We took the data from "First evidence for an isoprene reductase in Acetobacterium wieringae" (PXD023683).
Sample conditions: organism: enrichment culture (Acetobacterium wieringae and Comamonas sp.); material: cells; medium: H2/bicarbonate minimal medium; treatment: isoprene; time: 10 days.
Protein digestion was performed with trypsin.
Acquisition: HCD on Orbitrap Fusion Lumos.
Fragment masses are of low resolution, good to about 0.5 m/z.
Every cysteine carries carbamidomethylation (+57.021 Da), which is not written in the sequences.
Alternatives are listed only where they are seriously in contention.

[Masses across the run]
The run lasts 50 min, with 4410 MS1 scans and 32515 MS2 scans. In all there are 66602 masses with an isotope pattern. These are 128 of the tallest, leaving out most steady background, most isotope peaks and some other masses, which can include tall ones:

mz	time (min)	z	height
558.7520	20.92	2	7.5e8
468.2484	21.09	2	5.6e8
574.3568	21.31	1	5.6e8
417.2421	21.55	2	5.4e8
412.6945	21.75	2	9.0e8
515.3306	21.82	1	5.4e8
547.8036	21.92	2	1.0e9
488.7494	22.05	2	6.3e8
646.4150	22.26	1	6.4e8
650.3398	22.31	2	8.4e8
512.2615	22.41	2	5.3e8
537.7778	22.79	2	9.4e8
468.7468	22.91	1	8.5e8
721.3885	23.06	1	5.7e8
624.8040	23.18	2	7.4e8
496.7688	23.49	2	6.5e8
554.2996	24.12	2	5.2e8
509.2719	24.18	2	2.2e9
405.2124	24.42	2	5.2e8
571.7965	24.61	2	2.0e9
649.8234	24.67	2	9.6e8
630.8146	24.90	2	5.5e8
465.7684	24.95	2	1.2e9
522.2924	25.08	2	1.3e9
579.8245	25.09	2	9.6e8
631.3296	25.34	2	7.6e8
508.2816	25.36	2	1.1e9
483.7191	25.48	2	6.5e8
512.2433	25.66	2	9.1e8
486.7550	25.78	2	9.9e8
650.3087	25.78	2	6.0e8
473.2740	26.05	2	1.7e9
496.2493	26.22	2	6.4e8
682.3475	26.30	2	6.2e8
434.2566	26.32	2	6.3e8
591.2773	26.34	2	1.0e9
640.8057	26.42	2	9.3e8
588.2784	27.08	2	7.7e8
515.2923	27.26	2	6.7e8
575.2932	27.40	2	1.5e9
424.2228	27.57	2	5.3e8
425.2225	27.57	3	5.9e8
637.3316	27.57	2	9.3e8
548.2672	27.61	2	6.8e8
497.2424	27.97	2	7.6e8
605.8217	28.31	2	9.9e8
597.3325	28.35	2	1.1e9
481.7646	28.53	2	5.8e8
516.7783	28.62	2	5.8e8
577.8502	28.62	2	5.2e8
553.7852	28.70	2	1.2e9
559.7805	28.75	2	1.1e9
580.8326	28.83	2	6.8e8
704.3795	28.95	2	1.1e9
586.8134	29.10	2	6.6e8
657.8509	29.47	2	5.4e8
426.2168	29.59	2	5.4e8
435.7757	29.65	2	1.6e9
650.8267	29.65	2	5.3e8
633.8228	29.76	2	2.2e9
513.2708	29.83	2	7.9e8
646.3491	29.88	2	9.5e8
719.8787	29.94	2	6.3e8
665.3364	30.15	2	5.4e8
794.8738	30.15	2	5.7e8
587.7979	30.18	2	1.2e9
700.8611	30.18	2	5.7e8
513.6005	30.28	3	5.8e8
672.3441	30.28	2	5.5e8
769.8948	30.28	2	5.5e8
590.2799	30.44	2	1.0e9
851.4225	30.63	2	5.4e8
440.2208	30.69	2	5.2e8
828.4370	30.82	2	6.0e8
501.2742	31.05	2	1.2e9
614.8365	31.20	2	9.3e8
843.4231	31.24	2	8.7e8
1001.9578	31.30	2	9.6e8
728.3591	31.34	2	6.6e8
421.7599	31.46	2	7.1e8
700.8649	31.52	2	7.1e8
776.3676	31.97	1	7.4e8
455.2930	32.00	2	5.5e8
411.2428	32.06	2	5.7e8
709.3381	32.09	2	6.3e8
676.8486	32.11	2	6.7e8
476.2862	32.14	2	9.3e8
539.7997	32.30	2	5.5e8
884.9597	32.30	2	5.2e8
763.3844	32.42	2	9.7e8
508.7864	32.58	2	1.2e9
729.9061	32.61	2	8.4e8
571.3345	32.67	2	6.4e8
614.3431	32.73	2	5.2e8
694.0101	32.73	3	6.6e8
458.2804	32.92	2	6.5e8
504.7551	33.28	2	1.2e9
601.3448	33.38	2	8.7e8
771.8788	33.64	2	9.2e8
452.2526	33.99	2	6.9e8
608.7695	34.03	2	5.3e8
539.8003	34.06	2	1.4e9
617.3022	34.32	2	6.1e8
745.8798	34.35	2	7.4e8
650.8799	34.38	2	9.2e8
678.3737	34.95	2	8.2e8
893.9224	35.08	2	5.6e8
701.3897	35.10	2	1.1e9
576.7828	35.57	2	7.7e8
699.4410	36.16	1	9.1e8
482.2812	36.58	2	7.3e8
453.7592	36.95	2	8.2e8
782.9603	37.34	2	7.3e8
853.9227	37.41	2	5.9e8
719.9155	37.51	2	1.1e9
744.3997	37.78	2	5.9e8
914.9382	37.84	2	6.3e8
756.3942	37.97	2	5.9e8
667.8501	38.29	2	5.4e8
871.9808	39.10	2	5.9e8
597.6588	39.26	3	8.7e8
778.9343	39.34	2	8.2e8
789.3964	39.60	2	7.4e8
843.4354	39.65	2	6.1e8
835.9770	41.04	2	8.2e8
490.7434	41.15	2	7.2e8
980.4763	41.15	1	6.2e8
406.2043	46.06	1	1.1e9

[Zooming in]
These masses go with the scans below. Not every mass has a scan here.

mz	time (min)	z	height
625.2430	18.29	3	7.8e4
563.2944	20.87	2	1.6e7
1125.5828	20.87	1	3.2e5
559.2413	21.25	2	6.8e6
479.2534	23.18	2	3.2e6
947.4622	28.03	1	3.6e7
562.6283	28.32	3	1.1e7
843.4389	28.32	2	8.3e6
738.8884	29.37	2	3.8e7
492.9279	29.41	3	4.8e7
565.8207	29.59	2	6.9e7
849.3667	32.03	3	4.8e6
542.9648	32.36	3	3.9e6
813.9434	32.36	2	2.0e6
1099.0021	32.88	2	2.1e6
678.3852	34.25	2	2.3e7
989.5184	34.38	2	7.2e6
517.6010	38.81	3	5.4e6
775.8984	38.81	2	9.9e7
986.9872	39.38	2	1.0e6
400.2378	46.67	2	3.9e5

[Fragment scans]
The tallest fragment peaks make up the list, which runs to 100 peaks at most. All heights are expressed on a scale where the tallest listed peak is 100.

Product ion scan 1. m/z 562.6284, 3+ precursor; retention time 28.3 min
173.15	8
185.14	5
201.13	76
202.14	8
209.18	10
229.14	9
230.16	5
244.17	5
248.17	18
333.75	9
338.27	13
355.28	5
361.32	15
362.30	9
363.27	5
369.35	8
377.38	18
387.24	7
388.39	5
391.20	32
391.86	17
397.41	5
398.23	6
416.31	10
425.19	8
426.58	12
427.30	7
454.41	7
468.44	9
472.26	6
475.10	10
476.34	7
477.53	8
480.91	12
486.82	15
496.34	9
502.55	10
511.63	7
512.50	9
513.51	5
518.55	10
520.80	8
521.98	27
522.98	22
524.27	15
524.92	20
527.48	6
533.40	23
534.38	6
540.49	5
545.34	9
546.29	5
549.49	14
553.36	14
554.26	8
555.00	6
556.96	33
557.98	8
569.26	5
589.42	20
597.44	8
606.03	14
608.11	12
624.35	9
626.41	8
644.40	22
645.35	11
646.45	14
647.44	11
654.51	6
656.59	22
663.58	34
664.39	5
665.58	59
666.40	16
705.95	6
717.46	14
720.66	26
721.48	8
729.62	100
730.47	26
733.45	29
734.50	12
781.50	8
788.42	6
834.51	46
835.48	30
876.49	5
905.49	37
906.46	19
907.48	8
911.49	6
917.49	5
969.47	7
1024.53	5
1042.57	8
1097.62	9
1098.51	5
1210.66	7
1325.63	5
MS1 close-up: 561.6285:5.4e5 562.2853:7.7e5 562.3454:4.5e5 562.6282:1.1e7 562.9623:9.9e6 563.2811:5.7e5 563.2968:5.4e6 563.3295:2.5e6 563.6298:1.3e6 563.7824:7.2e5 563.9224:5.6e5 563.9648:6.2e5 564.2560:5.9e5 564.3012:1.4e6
Ion assignments: 201.13: a2; 229.14: b2; 248.17: y2; 361.32: y3; 391.20: b7++; 468.44: b9-H2O++; 472.26: b4; 486.82: y14+++; 520.80: b10++; 521.98: y10++; 533.40: y5; 534.38: y5 13C; 545.34: a5; 556.96: p-H2O+++; 606.03: b12++; 608.11: y12++; 626.41: b6-H2O; 644.40: b6; 645.35: b6 13C; 646.45: y6; 663.58: b13++; 665.58: y13++; 729.62: y14++; 733.45: y7; 734.50: y7 13C; 781.50: b7; 834.51: y8; 835.48: y8 13C; 905.49: y9; 906.46: y9 13C; 1042.57: y10; 1210.66: b12; 1325.63: b13
Interpretation: DIKDTAHATSIGDLTK (confidence 0.99)

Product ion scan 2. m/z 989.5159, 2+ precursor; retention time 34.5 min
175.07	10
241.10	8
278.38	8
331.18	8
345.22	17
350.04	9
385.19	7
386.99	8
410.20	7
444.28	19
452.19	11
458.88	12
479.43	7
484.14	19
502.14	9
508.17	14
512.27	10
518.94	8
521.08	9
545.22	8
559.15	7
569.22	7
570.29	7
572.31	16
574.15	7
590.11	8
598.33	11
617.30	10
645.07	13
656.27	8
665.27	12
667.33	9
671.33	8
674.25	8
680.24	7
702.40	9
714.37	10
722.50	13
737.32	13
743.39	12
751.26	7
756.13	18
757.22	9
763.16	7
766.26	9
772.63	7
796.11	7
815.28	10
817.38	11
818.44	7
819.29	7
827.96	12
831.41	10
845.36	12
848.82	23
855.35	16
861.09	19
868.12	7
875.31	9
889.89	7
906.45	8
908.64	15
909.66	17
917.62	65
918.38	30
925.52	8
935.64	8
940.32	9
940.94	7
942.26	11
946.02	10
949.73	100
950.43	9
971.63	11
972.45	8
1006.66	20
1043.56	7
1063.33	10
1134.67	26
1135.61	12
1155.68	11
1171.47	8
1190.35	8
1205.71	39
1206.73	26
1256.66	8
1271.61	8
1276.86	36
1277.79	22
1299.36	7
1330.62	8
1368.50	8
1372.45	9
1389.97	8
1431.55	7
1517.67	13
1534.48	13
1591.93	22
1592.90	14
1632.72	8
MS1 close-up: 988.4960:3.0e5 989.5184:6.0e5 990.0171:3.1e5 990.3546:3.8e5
Ion assignments: 175.07: y1; 241.10: b2-H2O; 345.22: y3; 386.99: b3; 444.28: y4; 484.14: b4-H2O; 502.14: b4; 572.31: b5-NH3; 671.33: y6; 674.25: a6; 702.40: b6; 1006.66: y9; 1134.67: y10; 1135.61: y10 13C; 1205.71: y11; 1206.73: y11 13C; 1276.86: y12; 1277.79: y12 13C; 1389.97: y13; 1517.67: b14-NH3; 1591.93: y15; 1592.90: y15 13C
Interpretation: EEKDSLAAQTYANIVAVR (confidence 0.99)

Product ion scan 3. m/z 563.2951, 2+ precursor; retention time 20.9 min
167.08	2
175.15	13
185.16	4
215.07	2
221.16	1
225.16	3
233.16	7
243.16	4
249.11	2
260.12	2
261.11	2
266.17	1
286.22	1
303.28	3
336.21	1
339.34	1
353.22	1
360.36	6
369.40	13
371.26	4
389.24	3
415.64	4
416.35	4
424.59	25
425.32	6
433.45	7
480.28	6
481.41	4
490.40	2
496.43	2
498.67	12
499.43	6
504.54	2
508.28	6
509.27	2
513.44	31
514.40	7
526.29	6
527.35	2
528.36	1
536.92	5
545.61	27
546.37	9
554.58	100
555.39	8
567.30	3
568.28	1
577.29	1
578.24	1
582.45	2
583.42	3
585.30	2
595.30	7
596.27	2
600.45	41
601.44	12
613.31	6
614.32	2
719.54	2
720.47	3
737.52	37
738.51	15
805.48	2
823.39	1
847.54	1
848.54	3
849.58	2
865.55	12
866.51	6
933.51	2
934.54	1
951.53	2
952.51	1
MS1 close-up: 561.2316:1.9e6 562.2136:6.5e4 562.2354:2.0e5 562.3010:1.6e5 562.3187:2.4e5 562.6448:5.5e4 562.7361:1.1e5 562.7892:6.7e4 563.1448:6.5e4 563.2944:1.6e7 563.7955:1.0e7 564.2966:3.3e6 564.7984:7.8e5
Ion assignments: 175.15: y1; 233.16: a2; 243.16: b2-H2O; 261.11: b2; 303.28: y2; 369.40: y6++; 371.26: b3-H2O; 389.24: b3; 416.35: y3; 424.59: y7-H2O++; 433.45: y7++; 496.43: y4-NH3; 498.67: y8++; 508.28: b4-H2O; 513.44: y4; 514.40: y4 13C; 526.29: b4; 527.35: b4 13C; 554.58: p-H2O++; 583.42: y5-NH3; 595.30: b5-H2O; 600.45: y5; 601.44: y5 13C; 613.31: b5; 614.32: b5 13C; 719.54: y6-H2O; 720.47: y6-NH3; 737.52: y6; 738.51: y6 13C; 848.54: y7-NH3; 849.58: y7-NH3 13C; 865.55: y7; 866.51: y7 13C; 933.51: b8-H2O
Interpretation: EMQHSPIKR (confidence 0.99)

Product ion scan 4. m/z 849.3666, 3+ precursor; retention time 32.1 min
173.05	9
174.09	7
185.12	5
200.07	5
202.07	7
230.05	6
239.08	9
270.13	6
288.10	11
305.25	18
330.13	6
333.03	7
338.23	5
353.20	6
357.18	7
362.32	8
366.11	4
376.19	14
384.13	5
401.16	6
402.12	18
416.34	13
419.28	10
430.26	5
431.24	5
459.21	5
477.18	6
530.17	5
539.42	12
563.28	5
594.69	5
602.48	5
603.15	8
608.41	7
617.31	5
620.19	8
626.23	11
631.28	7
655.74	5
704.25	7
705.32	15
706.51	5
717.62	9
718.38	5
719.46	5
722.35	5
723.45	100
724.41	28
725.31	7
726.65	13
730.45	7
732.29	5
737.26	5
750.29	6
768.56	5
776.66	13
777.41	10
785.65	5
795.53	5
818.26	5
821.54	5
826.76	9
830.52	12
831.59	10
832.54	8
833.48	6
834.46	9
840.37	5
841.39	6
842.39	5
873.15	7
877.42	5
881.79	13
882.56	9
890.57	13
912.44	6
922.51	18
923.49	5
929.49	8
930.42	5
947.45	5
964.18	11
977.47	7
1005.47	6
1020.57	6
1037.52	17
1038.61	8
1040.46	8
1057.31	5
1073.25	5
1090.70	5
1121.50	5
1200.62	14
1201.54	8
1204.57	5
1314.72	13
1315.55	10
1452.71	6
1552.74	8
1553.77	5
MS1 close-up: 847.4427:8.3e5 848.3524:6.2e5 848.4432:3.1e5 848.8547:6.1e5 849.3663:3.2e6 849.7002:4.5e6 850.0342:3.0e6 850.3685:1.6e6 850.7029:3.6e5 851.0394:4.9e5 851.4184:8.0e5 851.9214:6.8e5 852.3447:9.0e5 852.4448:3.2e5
Ion assignments: none
Interpretation: no reliable match

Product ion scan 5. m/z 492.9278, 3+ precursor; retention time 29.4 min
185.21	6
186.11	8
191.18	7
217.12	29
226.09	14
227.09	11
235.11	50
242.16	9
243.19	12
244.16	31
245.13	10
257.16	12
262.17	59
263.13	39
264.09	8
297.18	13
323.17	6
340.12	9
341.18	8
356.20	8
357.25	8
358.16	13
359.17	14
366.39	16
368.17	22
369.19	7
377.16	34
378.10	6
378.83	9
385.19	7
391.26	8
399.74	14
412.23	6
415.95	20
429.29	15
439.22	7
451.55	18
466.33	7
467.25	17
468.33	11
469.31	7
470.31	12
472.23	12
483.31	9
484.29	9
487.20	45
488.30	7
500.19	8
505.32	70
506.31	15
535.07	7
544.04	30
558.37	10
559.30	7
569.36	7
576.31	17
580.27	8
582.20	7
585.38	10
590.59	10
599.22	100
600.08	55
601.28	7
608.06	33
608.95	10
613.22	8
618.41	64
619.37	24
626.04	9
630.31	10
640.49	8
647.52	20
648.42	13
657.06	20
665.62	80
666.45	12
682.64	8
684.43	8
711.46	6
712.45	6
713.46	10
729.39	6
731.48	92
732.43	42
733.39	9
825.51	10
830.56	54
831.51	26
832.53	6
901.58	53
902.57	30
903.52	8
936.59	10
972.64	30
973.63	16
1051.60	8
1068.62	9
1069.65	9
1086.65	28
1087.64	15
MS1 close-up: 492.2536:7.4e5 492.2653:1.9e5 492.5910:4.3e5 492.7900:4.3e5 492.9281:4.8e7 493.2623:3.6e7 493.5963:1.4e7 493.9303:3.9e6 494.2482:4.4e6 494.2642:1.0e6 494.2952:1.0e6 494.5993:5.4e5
Ion assignments: 235.11: a2; 262.17: y2; 359.17: y3-H2O; 366.39: y6++; 377.16: y3; 378.10: y3 13C; 391.26: b3; 415.95: y7++; 451.55: y8++; 505.32: y4; 506.31: y4 13C; 544.04: y10++; 576.31: b5; 608.06: y11++; 618.41: y5; 619.37: y5 13C; 665.62: y12++; 729.39: b7-NH3; 731.48: y6; 732.43: y6 13C; 830.56: y7; 831.51: y7 13C; 901.58: y8; 902.57: y8 13C; 972.64: y9; 973.63: y9 13C; 1069.65: y10-NH3; 1086.65: y10; 1087.64: y10 13C
Interpretation: FDQNAAVLIKDDK (confidence 0.99)

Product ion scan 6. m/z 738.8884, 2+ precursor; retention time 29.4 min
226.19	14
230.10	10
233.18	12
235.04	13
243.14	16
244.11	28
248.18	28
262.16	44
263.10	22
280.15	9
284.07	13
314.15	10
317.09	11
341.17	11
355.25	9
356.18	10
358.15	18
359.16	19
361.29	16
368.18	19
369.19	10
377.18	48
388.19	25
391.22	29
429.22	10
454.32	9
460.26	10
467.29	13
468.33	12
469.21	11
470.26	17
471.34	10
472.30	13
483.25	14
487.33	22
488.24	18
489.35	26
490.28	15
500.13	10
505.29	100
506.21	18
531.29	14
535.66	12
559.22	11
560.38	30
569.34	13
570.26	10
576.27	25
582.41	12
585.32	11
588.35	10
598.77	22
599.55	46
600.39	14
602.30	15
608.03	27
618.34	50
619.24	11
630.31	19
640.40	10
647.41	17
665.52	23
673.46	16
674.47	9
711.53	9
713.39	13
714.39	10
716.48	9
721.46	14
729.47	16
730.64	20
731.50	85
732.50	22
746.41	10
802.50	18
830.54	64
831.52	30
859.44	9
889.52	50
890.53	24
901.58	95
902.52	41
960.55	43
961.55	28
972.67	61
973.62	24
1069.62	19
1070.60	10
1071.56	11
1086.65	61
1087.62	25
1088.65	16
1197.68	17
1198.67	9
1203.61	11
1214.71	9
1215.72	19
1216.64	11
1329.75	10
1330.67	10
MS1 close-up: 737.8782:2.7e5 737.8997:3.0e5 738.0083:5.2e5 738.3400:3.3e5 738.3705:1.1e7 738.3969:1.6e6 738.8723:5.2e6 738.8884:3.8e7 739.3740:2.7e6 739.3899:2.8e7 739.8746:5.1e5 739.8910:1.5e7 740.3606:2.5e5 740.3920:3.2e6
The same neutral mass as scan 5, in a different charge state and at about the same time. The peaks in common include scan 5's y5, y6, y7, y8, y9, y10, y11++ and y12++.
Ion assignments: 262.16: y2; 263.10: b2; 359.16: y3-H2O; 377.18: y3; 391.22: b3; 505.29: y4 or b4; 559.22: b5-NH3; 576.27: b5; 608.03: y11++; 618.34: y5; 619.24: y5 13C; 630.31: b6-NH3; 647.41: b6; 665.52: y12++; 731.50: y6; 732.50: y6 13C; 746.41: b7; 830.54: y7; 831.52: y7 13C; 859.44: b8; 901.58: y8; 902.52: y8 13C; 972.67: y9; 973.62: y9 13C; 1069.62: y10-NH3; 1070.60: y10-NH3 13C; 1086.65: y10; 1087.62: y10 13C; 1197.68: b11-H2O or y11-NH3; 1214.71: y11; 1215.72: b11; 1216.64: b11 13C; 1329.75: y12
Interpretation: FDQNAAVLIKDDK (confidence 0.99)

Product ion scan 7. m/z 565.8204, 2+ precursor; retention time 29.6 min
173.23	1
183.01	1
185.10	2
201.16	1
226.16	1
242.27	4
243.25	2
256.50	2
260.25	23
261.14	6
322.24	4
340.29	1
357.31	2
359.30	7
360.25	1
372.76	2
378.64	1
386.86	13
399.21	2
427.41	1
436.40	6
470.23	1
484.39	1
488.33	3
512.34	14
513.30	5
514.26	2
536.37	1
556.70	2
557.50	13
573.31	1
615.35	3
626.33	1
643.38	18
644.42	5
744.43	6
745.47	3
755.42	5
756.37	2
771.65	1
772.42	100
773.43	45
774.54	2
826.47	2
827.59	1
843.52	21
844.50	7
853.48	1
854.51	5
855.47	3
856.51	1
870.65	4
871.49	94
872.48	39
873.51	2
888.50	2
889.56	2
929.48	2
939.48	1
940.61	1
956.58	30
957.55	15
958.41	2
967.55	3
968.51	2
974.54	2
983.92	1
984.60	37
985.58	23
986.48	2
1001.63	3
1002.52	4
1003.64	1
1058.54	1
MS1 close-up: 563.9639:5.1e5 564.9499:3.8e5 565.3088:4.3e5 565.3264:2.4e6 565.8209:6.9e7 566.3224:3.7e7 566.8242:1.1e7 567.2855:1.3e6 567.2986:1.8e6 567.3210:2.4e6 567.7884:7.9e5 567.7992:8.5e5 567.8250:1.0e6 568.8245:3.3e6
Ion assignments: 242.27: y2-H2O; 260.25: y2; 322.24: b5++; 359.30: y3; 360.25: y3 13C; 386.86: b6++; 399.21: b3; 488.33: y4; 512.34: b4; 513.30: b4 13C; 615.35: a5; 643.38: b5; 644.42: b5 13C; 744.43: a6; 755.42: b6-NH3; 756.37: b6-NH3 13C; 772.42: b6; 773.43: b6 13C; 843.52: a7; 854.51: b7-NH3; 855.47: b7-NH3 13C; 871.49: b7; 872.48: b7 13C; 956.58: y8-H2O or a8; 967.55: b8-NH3; 968.51: b8-NH3 13C; 984.60: b8; 985.58: b8 13C
Interpretation: RQNLMEVIK (confidence 0.99)

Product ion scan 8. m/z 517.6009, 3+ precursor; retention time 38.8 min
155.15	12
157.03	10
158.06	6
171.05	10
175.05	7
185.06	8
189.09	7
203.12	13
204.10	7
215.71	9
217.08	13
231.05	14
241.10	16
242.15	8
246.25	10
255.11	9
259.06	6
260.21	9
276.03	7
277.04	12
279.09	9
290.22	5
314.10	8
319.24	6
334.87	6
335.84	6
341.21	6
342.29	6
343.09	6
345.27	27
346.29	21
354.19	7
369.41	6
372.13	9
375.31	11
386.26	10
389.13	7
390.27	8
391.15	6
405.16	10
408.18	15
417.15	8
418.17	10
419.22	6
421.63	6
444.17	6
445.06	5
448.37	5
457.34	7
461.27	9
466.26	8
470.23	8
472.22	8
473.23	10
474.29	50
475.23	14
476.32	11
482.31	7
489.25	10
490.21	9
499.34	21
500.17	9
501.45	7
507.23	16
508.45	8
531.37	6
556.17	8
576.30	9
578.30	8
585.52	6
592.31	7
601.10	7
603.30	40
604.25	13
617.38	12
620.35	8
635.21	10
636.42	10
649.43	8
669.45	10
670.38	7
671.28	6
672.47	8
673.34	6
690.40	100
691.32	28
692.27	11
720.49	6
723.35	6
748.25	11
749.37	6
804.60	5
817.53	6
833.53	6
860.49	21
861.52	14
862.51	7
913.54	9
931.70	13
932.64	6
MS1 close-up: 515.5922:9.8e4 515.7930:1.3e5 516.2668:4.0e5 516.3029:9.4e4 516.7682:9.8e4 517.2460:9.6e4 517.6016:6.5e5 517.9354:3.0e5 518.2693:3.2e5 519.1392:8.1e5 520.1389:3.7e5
Ion assignments: 175.05: y1; 203.12: a2; 231.05: b2; 246.25: y2; 345.27: y3; 474.29: y4; 475.23: y4 13C; 489.25: b4-H2O; 507.23: b4; 603.30: y5; 604.25: y5 13C; 620.35: b5; 690.40: y6; 860.49: y8
Interpretation: VMFEIAGISEEVAR (confidence 0.99)

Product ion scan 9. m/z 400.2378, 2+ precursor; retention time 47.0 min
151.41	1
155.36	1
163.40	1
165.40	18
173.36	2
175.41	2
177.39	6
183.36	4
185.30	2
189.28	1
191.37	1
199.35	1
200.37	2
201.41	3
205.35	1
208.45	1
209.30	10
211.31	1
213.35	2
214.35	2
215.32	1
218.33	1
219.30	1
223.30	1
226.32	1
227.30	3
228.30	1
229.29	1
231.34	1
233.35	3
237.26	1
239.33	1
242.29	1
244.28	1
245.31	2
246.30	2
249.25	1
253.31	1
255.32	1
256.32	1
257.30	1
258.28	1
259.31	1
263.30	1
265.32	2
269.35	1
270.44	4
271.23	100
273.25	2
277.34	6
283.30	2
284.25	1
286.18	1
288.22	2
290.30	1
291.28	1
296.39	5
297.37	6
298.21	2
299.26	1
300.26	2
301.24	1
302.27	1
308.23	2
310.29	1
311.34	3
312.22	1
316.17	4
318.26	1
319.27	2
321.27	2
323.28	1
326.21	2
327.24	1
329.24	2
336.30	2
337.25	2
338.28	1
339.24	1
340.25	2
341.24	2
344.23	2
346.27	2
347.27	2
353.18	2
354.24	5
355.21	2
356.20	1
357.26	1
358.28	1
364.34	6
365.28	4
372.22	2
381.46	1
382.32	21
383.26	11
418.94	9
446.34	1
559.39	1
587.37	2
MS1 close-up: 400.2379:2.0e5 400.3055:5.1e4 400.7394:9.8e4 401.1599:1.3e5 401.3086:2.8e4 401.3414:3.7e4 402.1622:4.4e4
Ion assignments: none
Interpretation: unknown

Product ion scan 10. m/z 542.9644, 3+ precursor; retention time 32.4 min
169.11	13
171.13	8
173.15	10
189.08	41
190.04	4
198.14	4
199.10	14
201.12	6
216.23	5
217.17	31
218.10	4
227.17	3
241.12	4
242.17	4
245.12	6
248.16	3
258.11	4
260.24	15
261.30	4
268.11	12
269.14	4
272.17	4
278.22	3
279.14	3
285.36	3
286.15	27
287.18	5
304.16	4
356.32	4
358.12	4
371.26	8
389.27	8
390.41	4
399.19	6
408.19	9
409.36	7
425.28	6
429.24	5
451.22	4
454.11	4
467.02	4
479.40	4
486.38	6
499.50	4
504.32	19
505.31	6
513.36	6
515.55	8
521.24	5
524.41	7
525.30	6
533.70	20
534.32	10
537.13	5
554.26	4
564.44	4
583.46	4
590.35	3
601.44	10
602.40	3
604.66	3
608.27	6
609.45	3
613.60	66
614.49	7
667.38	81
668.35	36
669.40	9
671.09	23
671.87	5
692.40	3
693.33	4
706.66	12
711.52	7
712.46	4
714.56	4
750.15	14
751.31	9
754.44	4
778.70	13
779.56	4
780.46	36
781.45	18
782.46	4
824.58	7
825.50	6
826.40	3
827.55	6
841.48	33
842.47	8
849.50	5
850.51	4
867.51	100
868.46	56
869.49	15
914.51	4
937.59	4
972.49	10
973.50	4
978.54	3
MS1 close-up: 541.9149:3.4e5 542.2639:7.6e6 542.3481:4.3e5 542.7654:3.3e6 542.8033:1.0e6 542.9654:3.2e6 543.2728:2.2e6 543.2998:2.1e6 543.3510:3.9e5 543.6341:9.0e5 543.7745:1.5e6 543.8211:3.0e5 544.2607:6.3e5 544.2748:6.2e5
Ion assignments: 216.23: b3; 248.16: y2; 613.60: y12++; 671.09: y13++; 706.66: y14++; 750.15: y15++; 778.70: y16++
Interpretation: AGSADPVAIRDALAATK (confidence 0.99)

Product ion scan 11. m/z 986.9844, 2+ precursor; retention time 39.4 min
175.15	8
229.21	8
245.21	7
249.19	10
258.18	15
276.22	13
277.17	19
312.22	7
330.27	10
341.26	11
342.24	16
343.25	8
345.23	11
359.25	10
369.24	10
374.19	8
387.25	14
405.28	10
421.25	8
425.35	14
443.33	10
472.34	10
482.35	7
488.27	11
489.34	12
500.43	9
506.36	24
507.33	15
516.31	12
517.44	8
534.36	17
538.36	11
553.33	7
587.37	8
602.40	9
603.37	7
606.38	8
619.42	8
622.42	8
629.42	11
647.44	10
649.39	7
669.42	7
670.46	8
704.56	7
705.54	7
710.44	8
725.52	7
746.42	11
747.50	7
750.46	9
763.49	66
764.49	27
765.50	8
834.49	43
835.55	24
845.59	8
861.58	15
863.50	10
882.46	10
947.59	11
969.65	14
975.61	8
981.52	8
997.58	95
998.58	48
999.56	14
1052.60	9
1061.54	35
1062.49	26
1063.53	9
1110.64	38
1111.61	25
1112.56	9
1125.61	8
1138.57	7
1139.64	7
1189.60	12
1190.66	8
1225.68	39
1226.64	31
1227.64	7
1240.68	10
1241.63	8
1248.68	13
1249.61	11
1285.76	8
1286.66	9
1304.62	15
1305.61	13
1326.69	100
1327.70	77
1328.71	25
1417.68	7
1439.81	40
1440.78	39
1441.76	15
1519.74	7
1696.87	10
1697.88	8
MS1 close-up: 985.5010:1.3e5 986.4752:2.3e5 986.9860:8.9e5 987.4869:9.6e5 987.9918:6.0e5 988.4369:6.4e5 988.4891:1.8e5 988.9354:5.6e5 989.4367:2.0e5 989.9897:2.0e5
Ion assignments: 175.15: y1; 249.19: a2; 258.18: y2-H2O; 276.22: y2; 277.17: b2; 387.25: y3-H2O; 405.28: y3; 421.25: b4; 506.36: a5; 516.31: b5-H2O; 534.36: b5; 619.42: a6; 629.42: b6-H2O; 647.44: b6; 649.39: y5-NH3; 746.42: y6-NH3; 747.50: y6-NH3 13C; 763.49: y6; 764.49: y6 13C; 834.49: y7; 835.55: y7 13C; 845.59: b8-H2O; 863.50: b8; 997.58: y8; 998.58: y8 13C; 1110.64: y9; 1111.61: y9 13C; 1139.64: b10; 1225.68: y10; 1226.64: y10 13C; 1326.69: y11; 1327.70: y11 13C; 1439.81: y12; 1440.78: y12 13C; 1696.87: y15; 1697.88: b15
Interpretation: FESGLITDIYAPNFETR (confidence 0.99)

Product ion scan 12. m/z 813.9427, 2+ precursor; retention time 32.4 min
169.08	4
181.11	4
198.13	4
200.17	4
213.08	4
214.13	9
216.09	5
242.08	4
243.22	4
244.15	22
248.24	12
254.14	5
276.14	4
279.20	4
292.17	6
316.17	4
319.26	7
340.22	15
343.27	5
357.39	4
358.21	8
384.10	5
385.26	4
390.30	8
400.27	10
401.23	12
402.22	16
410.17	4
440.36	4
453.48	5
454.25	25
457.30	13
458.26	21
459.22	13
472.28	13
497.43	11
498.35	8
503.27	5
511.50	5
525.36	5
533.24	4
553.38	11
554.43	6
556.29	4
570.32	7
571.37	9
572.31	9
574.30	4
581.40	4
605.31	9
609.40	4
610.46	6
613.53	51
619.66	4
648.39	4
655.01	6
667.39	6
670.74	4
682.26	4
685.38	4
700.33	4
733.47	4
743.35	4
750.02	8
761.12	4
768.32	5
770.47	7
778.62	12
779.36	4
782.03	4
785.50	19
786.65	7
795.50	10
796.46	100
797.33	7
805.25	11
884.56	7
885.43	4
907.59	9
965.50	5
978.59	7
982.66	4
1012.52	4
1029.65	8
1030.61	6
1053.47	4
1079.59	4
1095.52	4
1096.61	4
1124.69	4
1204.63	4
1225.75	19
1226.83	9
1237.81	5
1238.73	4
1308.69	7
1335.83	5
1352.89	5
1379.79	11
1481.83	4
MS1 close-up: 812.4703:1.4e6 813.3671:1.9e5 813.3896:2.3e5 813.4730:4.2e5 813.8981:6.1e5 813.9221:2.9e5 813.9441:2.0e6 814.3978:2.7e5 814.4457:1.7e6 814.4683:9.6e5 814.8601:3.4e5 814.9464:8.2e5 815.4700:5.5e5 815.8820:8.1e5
Same neutral mass as scan 10, at another charge and at about the same time. The peaks in common include scan 10's b3, y2, y12++, y15++ and y16++.
Ion assignments: 198.13: b3-H2O; 216.09: b3; 248.24: y2; 319.26: y3; 384.10: b5-H2O; 390.30: y4; 402.22: b5; 503.27: y5; 570.32: a7; 574.30: y6; 613.53: y12++; 750.02: y15++; 778.62: y16++; 805.25: p-H2O++; 1029.65: y10; 1030.61: y10 13C; 1053.47: b11; 1124.69: b12; 1225.75: y12; 1226.83: y12 13C; 1237.81: b13; 1238.73: b13 13C; 1308.69: b14; 1379.79: b15; 1481.83: y15-NH3
Interpretation: AGSADPVAIRDALAATK (confidence 0.99)

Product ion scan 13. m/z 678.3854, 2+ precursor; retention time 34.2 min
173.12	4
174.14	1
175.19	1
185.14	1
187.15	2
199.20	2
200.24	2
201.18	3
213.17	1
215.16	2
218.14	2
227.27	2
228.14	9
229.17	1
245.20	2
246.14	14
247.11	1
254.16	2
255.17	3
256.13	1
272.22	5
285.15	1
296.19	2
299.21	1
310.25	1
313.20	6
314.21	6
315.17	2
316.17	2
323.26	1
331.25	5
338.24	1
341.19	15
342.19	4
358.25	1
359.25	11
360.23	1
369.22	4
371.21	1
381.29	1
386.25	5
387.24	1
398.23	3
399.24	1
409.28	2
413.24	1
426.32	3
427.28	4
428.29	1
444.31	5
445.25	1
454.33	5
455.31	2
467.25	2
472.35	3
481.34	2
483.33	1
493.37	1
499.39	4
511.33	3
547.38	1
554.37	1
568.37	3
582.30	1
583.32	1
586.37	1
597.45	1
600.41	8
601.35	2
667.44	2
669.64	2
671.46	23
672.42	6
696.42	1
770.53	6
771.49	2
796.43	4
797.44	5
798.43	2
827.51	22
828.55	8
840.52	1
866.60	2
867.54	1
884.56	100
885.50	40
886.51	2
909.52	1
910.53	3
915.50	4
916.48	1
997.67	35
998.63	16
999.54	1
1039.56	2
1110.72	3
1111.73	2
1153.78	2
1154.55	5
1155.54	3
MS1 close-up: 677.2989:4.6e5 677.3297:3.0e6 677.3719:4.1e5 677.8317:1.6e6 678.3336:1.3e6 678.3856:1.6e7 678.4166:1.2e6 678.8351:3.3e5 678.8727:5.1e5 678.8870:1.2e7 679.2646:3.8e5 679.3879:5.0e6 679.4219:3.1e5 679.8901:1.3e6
Ion assignments: 228.14: b3-H2O; 246.14: b3; 255.17: y2-NH3; 272.22: y2; 331.25: a4; 341.19: b4-H2O; 359.25: b4; 360.23: b4 13C; 369.22: y3-NH3; 386.25: y3; 387.24: y3 13C; 444.31: a5; 454.33: b5-H2O; 472.35: b5; 499.39: y4; 511.33: b6-H2O; 568.37: b7-H2O; 600.41: y5; 601.35: y5 13C; 671.46: y6; 672.42: y6 13C; 770.53: y7; 771.49: y7 13C; 827.51: y8; 828.55: y8 13C; 884.56: y9; 885.50: y9 13C; 997.67: y10; 998.63: y10 13C; 1110.72: y11; 1111.73: y11 13C
Interpretation: SGTLLGGVATINPR (confidence 0.99)

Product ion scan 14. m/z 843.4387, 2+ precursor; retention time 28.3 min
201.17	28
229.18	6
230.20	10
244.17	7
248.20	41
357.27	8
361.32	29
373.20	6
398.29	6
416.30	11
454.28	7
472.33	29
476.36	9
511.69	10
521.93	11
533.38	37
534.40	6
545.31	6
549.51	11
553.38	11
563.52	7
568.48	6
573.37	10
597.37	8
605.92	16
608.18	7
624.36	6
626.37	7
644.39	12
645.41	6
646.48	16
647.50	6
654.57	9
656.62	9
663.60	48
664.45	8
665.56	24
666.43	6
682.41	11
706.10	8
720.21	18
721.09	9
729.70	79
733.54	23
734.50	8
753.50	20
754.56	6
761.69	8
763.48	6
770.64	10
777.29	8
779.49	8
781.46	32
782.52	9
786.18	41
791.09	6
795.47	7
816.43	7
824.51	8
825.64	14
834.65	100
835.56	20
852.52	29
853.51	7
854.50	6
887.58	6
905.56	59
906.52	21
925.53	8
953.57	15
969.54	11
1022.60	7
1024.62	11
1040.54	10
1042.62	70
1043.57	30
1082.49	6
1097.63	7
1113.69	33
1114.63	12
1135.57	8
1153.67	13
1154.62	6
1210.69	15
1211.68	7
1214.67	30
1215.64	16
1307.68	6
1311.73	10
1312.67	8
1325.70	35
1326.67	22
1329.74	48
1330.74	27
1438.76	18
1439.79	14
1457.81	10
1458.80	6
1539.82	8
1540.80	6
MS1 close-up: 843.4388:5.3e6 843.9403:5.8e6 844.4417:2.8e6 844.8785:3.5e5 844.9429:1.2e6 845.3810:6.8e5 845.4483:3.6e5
The same neutral mass as scan 1, at another charge and at about the same time. Shared peaks include scan 1's y5, y6, y7, y9, y10, y10++, y13++ and y14++.
Ion assignments: 201.17: a2; 229.18: b2; 230.20: y2-H2O; 248.20: y2; 357.27: b3; 361.32: y3; 454.28: b4-H2O; 472.33: b4; 476.36: y4; 521.93: y10++; 533.38: y5; 534.40: y5 13C; 545.31: a5; 573.37: b5; 605.92: b12++; 626.37: b6-H2O; 644.39: b6; 645.41: b6 13C; 646.48: y6; 647.50: y6 13C; 663.60: b13++; 665.56: y13++; 729.70: y14++; 733.54: y7; 734.50: y7 13C; 753.50: a7; 763.48: b7-H2O; 770.64: b15++; 781.46: b7; 782.52: b7 13C; 786.18: y15++; 816.43: y8-H2O; 824.51: a8; 852.52: b8; 853.51: b8 13C; 887.58: y9-H2O; 905.56: y9; 906.52: y9 13C; 925.53: a9; 953.57: b9; 1022.60: b10-H2O; 1024.62: y10-H2O; 1040.54: b10; 1042.62: y10; 1043.57: y10 13C; 1113.69: y11; 1114.63: y11 13C; 1135.57: b11-H2O; 1153.67: b11; 1154.62: b11 13C; 1210.69: b12; 1211.68: b12 13C; 1214.67: y12; 1215.64: y12 13C; 1307.68: b13-H2O; 1311.73: y13-H2O; 1325.70: b13; 1326.67: b13 13C; 1329.74: y13; 1330.74: y13 13C; 1438.76: b14; 1457.81: y14; 1458.80: y14 13C; 1539.82: b15; 1540.80: b15 13C
Interpretation: DIKDTAHATSIGDLTK (confidence 0.99)

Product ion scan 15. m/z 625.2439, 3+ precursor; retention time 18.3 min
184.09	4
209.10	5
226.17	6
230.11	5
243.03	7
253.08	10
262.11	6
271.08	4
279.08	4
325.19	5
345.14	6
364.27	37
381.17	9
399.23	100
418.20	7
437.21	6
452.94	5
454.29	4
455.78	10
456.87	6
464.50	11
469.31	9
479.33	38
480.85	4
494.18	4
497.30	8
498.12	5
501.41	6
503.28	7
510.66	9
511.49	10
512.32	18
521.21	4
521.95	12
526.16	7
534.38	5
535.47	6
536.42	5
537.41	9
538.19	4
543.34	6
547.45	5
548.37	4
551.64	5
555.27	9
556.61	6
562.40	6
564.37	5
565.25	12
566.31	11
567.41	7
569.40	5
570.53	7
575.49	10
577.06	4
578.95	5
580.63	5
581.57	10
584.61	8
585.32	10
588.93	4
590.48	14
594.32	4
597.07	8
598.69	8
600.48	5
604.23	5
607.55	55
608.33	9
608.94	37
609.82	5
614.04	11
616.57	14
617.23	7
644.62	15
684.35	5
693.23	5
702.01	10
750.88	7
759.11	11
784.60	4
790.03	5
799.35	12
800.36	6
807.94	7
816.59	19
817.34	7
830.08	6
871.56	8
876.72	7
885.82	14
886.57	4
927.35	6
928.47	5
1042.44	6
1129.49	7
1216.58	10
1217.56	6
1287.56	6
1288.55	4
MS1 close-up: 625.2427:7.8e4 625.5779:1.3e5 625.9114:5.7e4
Ion assignments: 243.03: b2; 418.20: y3; 464.50: y7++; 521.95: y8++; 555.27: y4; 565.25: y9++; 608.94: y10++; 644.62: y11++; 684.35: y5; 702.01: y12++; 759.11: y13++; 799.35: y6; 800.36: y6 13C; 816.59: y14++; 927.35: y7; 1042.44: y8; 1129.49: y9; 1216.58: y10; 1217.56: y10 13C; 1287.56: y11; 1288.55: y11 13C
Interpretation: NQDNDASSDQDEHNER (confidence 0.99)

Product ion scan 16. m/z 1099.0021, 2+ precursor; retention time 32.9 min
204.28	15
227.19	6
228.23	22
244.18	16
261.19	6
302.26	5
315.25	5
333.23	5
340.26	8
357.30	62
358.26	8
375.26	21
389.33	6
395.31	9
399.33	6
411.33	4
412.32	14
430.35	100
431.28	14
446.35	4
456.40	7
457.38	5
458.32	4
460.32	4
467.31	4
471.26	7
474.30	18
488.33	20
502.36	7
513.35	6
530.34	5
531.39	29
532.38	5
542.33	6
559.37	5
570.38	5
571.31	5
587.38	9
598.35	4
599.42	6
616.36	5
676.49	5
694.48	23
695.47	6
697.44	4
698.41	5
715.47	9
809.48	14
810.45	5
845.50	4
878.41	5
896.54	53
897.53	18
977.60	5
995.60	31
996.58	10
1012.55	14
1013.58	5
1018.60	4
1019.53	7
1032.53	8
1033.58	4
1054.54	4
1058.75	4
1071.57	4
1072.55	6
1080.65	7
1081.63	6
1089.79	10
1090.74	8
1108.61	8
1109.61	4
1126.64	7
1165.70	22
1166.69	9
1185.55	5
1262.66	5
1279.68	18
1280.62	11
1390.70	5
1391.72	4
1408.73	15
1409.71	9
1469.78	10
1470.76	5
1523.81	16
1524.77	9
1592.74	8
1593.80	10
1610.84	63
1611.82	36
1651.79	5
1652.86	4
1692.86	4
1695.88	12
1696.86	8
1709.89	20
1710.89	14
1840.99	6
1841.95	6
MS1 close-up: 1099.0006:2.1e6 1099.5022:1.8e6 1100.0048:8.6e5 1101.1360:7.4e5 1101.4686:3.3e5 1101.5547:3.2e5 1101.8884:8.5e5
Ion assignments: 204.28: y2; 228.23: b2; 315.25: y3-H2O; 333.23: y3; 340.26: b3-NH3; 357.30: b3; 358.26: b3 13C; 412.32: y4-H2O; 430.35: y4; 431.28: y4 13C; 460.32: a4; 471.26: b4-NH3; 488.33: b4; 513.35: y5-H2O; 531.39: y5; 532.38: y5 13C; 559.37: a5; 570.38: b5-NH3; 587.38: b5; 676.49: y6-H2O; 694.48: y6; 695.47: y6 13C; 809.48: y7; 810.45: y7 13C; 878.41: y8-H2O; 896.54: y8; 897.53: y8 13C; 977.60: y9-H2O; 995.60: y9; 996.58: y9 13C; 1032.53: b9; 1033.58: b9 13C; 1071.57: b10-H2O; 1072.55: b10-NH3; 1108.61: y10; 1109.61: y10 13C; 1165.70: y11; 1166.69: y11 13C; 1185.55: b11-NH3; 1262.66: y12-NH3; 1279.68: y12; 1280.62: y12 13C; 1390.70: y13-H2O; 1408.73: y13; 1409.71: y13 13C; 1523.81: y14; 1524.77: y14 13C; 1592.74: y15-H2O; 1593.80: y15-NH3; 1610.84: y15; 1611.82: y15 13C; 1692.86: y16-NH3; 1709.89: y16; 1710.89: y16 13C; 1840.99: y17; 1841.95: y17 13C
Interpretation: INEMVSDENGLVSDYTPEGK (confidence 0.99)

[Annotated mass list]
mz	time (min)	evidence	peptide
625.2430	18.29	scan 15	NQDNDASSDQDEHNER
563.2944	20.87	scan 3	EMQHSPIKR
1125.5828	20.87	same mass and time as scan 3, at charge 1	EMQHSPIKR
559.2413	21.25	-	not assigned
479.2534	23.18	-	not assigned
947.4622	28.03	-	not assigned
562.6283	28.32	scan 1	DIKDTAHATSIGDLTK
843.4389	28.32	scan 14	DIKDTAHATSIGDLTK
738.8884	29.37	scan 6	FDQNAAVLIKDDK
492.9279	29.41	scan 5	FDQNAAVLIKDDK
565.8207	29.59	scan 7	RQNLMEVIK
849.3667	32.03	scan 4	not assigned
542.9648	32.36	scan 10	AGSADPVAIRDALAATK
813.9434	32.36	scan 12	AGSADPVAIRDALAATK
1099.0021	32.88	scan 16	INEMVSDENGLVSDYTPEGK
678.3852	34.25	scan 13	SGTLLGGVATINPR
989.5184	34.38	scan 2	EEKDSLAAQTYANIVAVR
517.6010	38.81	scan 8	VMFEIAGISEEVAR
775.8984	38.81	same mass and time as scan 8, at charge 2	VMFEIAGISEEVAR
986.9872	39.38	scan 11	FESGLITDIYAPNFETR
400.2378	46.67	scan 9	not assigned